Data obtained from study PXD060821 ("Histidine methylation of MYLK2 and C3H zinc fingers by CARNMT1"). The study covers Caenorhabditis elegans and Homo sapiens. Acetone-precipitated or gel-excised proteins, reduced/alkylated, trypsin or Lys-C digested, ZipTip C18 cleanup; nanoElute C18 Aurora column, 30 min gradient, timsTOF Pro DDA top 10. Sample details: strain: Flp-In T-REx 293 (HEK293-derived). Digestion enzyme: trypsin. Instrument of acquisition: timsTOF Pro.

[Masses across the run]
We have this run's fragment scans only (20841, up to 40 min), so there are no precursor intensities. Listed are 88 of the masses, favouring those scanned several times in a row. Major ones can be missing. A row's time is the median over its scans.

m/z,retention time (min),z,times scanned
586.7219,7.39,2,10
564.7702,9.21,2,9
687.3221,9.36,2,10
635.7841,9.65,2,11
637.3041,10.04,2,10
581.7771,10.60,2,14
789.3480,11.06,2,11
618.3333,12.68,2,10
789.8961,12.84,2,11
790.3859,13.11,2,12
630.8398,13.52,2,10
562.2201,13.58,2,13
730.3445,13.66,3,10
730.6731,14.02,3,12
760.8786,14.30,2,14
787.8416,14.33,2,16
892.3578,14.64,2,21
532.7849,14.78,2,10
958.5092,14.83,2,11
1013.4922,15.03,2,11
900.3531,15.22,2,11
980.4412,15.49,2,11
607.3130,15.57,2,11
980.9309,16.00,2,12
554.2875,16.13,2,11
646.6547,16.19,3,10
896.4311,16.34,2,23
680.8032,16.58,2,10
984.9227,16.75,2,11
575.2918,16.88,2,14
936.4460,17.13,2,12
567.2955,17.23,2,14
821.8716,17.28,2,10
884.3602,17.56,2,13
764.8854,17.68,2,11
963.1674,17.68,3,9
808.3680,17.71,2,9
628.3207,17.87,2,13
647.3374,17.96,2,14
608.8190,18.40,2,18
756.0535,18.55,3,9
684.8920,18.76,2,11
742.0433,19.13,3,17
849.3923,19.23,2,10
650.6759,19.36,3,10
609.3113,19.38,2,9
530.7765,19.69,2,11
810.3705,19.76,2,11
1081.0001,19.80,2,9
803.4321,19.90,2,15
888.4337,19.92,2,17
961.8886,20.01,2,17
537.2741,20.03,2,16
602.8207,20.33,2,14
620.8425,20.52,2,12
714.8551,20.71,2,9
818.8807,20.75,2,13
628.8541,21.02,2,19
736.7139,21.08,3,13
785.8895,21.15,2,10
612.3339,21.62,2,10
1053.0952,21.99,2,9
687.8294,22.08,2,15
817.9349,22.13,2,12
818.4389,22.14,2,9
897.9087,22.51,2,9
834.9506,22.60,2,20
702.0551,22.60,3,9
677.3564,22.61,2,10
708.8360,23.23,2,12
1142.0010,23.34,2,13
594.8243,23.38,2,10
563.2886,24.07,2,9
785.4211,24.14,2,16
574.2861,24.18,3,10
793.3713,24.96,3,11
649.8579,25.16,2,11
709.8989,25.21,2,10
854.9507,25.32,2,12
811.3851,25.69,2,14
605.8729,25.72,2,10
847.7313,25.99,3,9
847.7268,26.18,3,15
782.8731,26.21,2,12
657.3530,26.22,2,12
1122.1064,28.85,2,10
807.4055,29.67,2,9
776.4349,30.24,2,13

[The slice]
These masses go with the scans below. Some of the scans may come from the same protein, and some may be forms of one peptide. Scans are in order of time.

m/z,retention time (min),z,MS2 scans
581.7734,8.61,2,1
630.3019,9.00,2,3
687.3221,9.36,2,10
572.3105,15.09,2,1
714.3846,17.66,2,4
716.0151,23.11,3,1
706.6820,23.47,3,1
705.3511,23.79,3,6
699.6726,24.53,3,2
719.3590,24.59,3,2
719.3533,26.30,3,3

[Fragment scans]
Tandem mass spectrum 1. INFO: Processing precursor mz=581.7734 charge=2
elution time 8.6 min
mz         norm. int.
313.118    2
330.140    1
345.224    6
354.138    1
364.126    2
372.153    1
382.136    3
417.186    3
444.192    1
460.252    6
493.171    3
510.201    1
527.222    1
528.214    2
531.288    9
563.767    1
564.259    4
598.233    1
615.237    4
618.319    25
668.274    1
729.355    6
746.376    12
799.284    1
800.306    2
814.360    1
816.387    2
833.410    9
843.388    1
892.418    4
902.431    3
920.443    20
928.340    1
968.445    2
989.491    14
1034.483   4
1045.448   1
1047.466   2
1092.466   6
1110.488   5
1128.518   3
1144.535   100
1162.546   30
Fragment matches: {"precursor": 1162.55, "y6": 618.32, "y9": 920.44, "y7": 746.38, "y8": 833.41, "y5": 531.29, "y7-NH3": 729.36, "y3": 345.22, "y4": 460.25, "b6-NH3": 615.24, "y10": 1034.48, "y9-H2O": 902.43, "y8-NH3": 816.39, "b5-H2O": 527.22, "b3": 330.14}
Best hit: QNSSQSADGLR (firm, 99%)
Source protein: Splicing factor U2AF 35 kDa subunit (U2AF1, Q01081, Homo sapiens)

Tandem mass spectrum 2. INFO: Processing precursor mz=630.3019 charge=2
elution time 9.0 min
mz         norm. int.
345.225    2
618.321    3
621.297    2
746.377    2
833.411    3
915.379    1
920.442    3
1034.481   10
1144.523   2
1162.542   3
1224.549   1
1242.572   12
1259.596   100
Compared with scan 1, the neutral mass is about 97.06 Da heavier. The peaks in common include that scan's y3, y6, y7, y8, y9 and y10.
Fragment matches: {"precursor": 1259.60, "y10": 1034.48, "y9": 920.44, "y11": 1162.54, "y6": 618.32, "y8": 833.41, "y7": 746.38, "y3": 345.23, "precursor-H2O²⁺": 621.30, "y11-H2O": 1144.52, "b9": 915.38}
Best hit: PQNSSQSADGLR (firm, 99%)
Source protein: Splicing factor U2AF 35 kDa subunit (U2AF1, Q01081, Homo sapiens)

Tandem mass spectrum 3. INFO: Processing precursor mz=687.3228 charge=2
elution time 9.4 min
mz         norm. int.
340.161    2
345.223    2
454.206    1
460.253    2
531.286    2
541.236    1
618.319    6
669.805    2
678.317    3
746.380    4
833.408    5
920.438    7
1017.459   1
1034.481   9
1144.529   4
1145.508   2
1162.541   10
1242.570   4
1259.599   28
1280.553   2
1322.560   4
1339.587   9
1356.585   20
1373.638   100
Against scan 2, this peptide measures about 114.04 Da heavier. Recurring here: that scan's y3, y6, y7, y8, y9, y10 and y11.
Fragment matches: {"precursor": 1373.64, "y12": 1259.60, "y11": 1162.54, "y10": 1034.48, "y9": 920.44, "y6": 618.32, "y8": 833.41, "y11-H2O": 1144.53, "y12-NH3": 1242.57, "y7": 746.38, "precursor-H2O²⁺": 678.32, "y5": 531.29, "b3": 340.16, "y3": 345.22, "y11-NH3": 1145.51, "y4": 460.25, "b5": 541.24, "b4": 454.21, "y10-NH3": 1017.46}
Best hit: NPQNSSQSADGLR (firm, 99%)
Source protein: Splicing factor U2AF 35 kDa subunit (U2AF1, Q01081, Homo sapiens)

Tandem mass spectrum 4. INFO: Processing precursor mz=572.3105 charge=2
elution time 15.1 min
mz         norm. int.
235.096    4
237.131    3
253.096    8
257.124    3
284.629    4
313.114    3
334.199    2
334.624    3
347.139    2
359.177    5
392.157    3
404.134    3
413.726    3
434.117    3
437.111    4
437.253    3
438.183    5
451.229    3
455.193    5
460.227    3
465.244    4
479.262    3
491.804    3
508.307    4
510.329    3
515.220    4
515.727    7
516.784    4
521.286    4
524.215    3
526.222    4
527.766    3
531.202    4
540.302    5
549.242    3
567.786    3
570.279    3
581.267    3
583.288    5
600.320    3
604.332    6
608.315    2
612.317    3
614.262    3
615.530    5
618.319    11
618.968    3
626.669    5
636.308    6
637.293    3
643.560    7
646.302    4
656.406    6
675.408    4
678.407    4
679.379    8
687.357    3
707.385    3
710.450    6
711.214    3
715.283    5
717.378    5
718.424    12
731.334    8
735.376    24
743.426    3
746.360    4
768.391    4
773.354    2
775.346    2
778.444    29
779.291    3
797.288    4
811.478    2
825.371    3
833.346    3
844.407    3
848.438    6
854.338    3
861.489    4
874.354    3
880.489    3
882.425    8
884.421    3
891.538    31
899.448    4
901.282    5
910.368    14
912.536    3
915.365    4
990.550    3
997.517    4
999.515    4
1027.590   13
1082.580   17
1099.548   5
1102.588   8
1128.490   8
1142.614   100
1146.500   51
Fragment matches: {"y8": 891.54, "y7": 778.44, "b7": 735.38, "y6": 679.38, "b2": 253.10, "b6": 636.31, "b7-H2O": 717.38, "b4": 465.24, "y4": 508.31, "b9": 997.52, "a7": 707.39, "a4": 437.25, "a6": 608.32}
Best hit: DHLVGNVYVK (firm, 98%)
Source protein: Splicing factor U2AF 35 kDa subunit (U2AF1, Q01081, Homo sapiens) (or a close relative)

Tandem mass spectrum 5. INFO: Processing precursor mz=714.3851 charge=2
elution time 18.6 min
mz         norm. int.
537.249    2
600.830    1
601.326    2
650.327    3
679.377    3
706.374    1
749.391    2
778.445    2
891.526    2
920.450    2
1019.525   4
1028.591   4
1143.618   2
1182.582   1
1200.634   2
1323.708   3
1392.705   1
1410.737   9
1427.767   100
Against scan 4, this peptide measures about 284.15 Da heavier. Recurring here: that scan's y6, y7 and y8. Shifted by that mass: that scan's b2 to 537.25 (b5 here), b4 to 749.39 (b7 here), b6 to 920.45 (b9 here), b7 to 1019.53 (b10 here).
Fragment matches: {"precursor": 1427.77, "y9": 1028.59, "b10": 1019.53, "b6": 650.33, "y6": 679.38, "y7": 778.45, "y8": 891.53, "b5": 537.25, "b7": 749.39, "b9": 920.45, "y10": 1143.62, "y11": 1200.63, "y11²⁺": 600.83, "b11": 1182.58}
Best hit: NLGDHLVGNVYVK (firm, 99%)
Source protein: Splicing factor U2AF 35 kDa subunit (U2AF1, Q01081, Homo sapiens) (or a close relative)

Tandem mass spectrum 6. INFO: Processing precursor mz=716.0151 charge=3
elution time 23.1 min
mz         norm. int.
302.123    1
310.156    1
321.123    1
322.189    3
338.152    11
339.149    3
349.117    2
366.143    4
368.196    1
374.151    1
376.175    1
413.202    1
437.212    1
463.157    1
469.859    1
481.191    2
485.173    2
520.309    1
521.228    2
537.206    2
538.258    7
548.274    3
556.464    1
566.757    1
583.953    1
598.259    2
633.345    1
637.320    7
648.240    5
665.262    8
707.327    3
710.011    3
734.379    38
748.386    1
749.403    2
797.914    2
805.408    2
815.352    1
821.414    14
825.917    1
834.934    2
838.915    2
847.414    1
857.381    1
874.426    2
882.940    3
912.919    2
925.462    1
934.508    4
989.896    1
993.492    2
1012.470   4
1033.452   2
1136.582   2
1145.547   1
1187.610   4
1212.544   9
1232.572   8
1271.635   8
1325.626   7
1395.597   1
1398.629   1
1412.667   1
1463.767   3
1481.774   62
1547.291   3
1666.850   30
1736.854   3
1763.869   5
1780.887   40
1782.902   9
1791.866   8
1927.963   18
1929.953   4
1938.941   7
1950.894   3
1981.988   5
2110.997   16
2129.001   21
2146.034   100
Fragment matches: {"precursor": 2146.03, "y13": 1481.77, "y16": 1780.89, "y6": 734.38, "y15": 1666.85, "y17": 1927.96, "y7": 821.41, "a2": 338.15, "b10": 1212.54, "y11": 1271.64, "b5": 665.26, "y4": 538.26, "b11": 1325.63, "y5": 637.32, "y16-NH3": 1763.87, "b5-NH3": 648.24, "b2": 366.14, "y8": 934.51, "b8": 1012.47, "precursor-H2O³⁺": 710.01, "y13-H2O": 1463.77, "y2": 322.19, "y4-NH3": 521.23, "b10-NH3²⁺": 598.26, "y14²⁺": 805.41, "b4": 537.21, "b16²⁺": 912.92, "b3-NH3": 463.16, "internal PVTD": 413.20, "b12": 1412.67, "y3": 437.21, "b7-H2O": 857.38}
Best hit: W[Dioxidation]FNGQPIHAELSPVTDFR (good, 90%)
Source protein: Splicing factor U2AF 35 kDa subunit (U2AF1, Q01081, Homo sapiens)

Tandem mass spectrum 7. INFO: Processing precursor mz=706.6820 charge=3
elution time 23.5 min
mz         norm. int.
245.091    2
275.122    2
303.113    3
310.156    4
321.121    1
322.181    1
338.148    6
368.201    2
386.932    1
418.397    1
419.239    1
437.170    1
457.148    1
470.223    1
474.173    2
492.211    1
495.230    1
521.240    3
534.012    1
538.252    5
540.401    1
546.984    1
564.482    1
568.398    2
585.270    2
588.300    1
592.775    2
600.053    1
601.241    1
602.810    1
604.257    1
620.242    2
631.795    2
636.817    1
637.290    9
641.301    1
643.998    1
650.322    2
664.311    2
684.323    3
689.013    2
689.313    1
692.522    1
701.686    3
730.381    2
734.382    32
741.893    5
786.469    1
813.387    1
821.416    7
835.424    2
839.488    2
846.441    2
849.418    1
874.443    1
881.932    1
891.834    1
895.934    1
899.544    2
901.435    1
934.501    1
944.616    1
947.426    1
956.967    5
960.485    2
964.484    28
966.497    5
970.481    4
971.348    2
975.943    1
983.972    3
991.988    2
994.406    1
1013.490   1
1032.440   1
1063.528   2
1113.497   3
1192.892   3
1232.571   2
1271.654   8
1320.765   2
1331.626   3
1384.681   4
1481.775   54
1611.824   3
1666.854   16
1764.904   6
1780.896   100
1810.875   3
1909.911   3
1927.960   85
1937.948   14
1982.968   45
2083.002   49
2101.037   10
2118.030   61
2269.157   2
Relative to scan 6, the neutral mass is about 28.00 Da lighter. Shared peaks include that scan's y6, y7, y8, y11, y13, y15, y16 and y17. Shifted by that mass: scan 6's b2 to 338.15, b12 to 1384.68.
Fragment matches: {"y16": 1780.90, "y17": 1927.96, "precursor": 2118.03, "y13": 1481.78, "y6": 734.38, "y17²⁺": 964.48, "y15": 1666.85, "y11": 1271.65, "y7": 821.42, "b2": 338.15, "y4": 538.25, "a2": 310.16, "b12": 1384.68, "y4-NH3": 521.24, "b12-NH3²⁺": 684.32, "b5-NH3": 620.24, "b10²⁺": 592.78, "y9": 1063.53, "y8": 934.50, "y2": 322.18, "y16-H2O²⁺": 881.93, "internal PIHA": 419.24}
Best hit: W[Trp->Kynurenin]FNGQPIHAELSPVTDFR (good, 90%)
Source protein: Splicing factor U2AF 35 kDa subunit (U2AF1, Q01081, Homo sapiens)

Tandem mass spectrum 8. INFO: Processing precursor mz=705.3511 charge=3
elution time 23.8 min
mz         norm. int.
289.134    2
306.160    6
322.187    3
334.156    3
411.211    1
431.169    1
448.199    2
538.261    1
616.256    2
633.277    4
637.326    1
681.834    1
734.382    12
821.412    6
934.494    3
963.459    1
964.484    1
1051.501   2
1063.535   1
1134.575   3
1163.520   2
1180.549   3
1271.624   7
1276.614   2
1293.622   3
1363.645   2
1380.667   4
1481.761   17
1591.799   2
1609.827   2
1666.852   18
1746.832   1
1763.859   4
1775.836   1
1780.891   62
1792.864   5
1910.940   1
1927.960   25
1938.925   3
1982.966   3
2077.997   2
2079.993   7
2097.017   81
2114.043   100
Against scan 7, the neutral mass is about 3.99 Da lighter. Recurring here: scan 7's y7, y8, y9, y13, y15, y16, y17 and y17²⁺. Shifted by that mass: that scan's b2 to 334.16, b12 to 1380.67.
Fragment matches: {"precursor": 2114.04, "y16": 1780.89, "y17": 1927.96, "y15": 1666.85, "y13": 1481.76, "y6": 734.38, "y11": 1271.62, "a2": 306.16, "y7": 821.41, "b16": 1792.86, "b5": 633.28, "y16-NH3": 1763.86, "b12": 1380.67, "b11": 1293.62, "y2": 322.19, "y8": 934.49, "b2": 334.16, "y10": 1134.58, "b10": 1180.55, "b10-NH3": 1163.52, "b12-NH3": 1363.65, "y14-H2O": 1591.80, "b11-NH3": 1276.61, "b5-NH3": 616.26, "b3": 448.20, "y14": 1609.83, "b9": 1051.50, "y17-NH3": 1910.94, "y9": 1063.54, "b16-NH3": 1775.84, "y5": 637.33, "b3-NH3": 431.17, "b12-H2O²⁺": 681.83, "y4": 538.26, "y17²⁺": 964.48, "y7²⁺": 411.21}
Best hit: WFNGQPIHAELSPVTDFR (firm, 99%)
Source protein: Splicing factor U2AF 35 kDa subunit (U2AF1, Q01081, Homo sapiens)

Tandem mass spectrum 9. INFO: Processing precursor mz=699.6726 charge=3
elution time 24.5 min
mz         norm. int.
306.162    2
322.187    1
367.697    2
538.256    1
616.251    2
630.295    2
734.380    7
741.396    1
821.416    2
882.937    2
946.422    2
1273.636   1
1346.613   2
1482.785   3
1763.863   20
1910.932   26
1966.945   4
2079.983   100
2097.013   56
Fragment matches: {"precursor": 2097.01, "y17": 1910.93, "y16": 1763.86, "y6": 734.38, "b5": 616.25, "b11-NH3²⁺": 630.30, "y7": 821.42, "b12-NH3": 1346.61, "y6²⁺": 367.70, "a2": 306.16, "b8-NH3": 946.42, "y4": 538.26, "y2": 322.19, "y13²⁺": 741.40}
Best hit: WFN[Ammonia-loss]GQPIHAELSPVTDFR (speculative, 35%)
Source protein: Splicing factor U2AF 35 kDa subunit (U2AF1, Q01081, Homo sapiens), if the peptide is right

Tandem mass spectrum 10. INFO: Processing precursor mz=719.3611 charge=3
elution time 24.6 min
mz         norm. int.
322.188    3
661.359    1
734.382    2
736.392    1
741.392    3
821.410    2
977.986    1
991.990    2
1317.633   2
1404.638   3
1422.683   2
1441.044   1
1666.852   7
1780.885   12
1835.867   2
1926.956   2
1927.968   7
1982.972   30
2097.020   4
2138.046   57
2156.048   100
Fragment matches: {"precursor": 2156.05, "y16": 1780.89, "y17": 1927.97, "y15": 1666.85, "y2": 322.19, "y13²⁺": 741.39, "y7": 821.41, "b11-H2O": 1317.63, "b12": 1422.68, "y6": 734.38}
Best hit: [Acetyl]-WFNGQPIHAELSPVTDFR (tentative, 40%)
Source protein: Splicing factor U2AF 35 kDa subunit (U2AF1, Q01081, Homo sapiens), if the peptide is right

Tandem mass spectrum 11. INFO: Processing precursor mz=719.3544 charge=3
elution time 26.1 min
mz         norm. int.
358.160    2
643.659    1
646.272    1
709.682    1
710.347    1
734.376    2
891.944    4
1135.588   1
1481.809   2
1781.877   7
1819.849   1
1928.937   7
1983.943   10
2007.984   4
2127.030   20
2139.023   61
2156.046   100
Fragment matches: none made
Best hit: unassigned

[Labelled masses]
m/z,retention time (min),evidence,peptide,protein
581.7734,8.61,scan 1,QNSSQSADGLR,U2AF1
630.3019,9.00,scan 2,PQNSSQSADGLR,U2AF1
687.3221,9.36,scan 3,NPQNSSQSADGLR,U2AF1
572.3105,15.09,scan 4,DHLVGNVYVK,U2AF1 (or a close relative)
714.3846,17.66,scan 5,NLGDHLVGNVYVK,U2AF1 (or a close relative)
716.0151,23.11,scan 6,W[Dioxidation]FNGQPIHAELSPVTDFR,U2AF1
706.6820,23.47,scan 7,W[Trp->Kynurenin]FNGQPIHAELSPVTDFR,U2AF1
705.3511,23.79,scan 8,WFNGQPIHAELSPVTDFR,U2AF1
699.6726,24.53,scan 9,WFN[Ammonia-loss]GQPIHAELSPVTDFR (only a guess),"U2AF1, if the peptide is right"
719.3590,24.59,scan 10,[Acetyl]-WFNGQPIHAELSPVTDFR (only a guess),"U2AF1, if the peptide is right"
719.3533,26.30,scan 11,no label,-

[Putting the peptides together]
- Scans 1, 2, 3, 4, 5, 6, 7 and 8: 6 peptides of Splicing factor U2AF 35 kDa subunit (U2AF1, Q01081, Homo sapiens). These scans cover residues 54-66, 104-116 and 134-151 of its 240 residues. 2 of the peptides could also come from a close relative. Scans 9 and 10 may belong here too.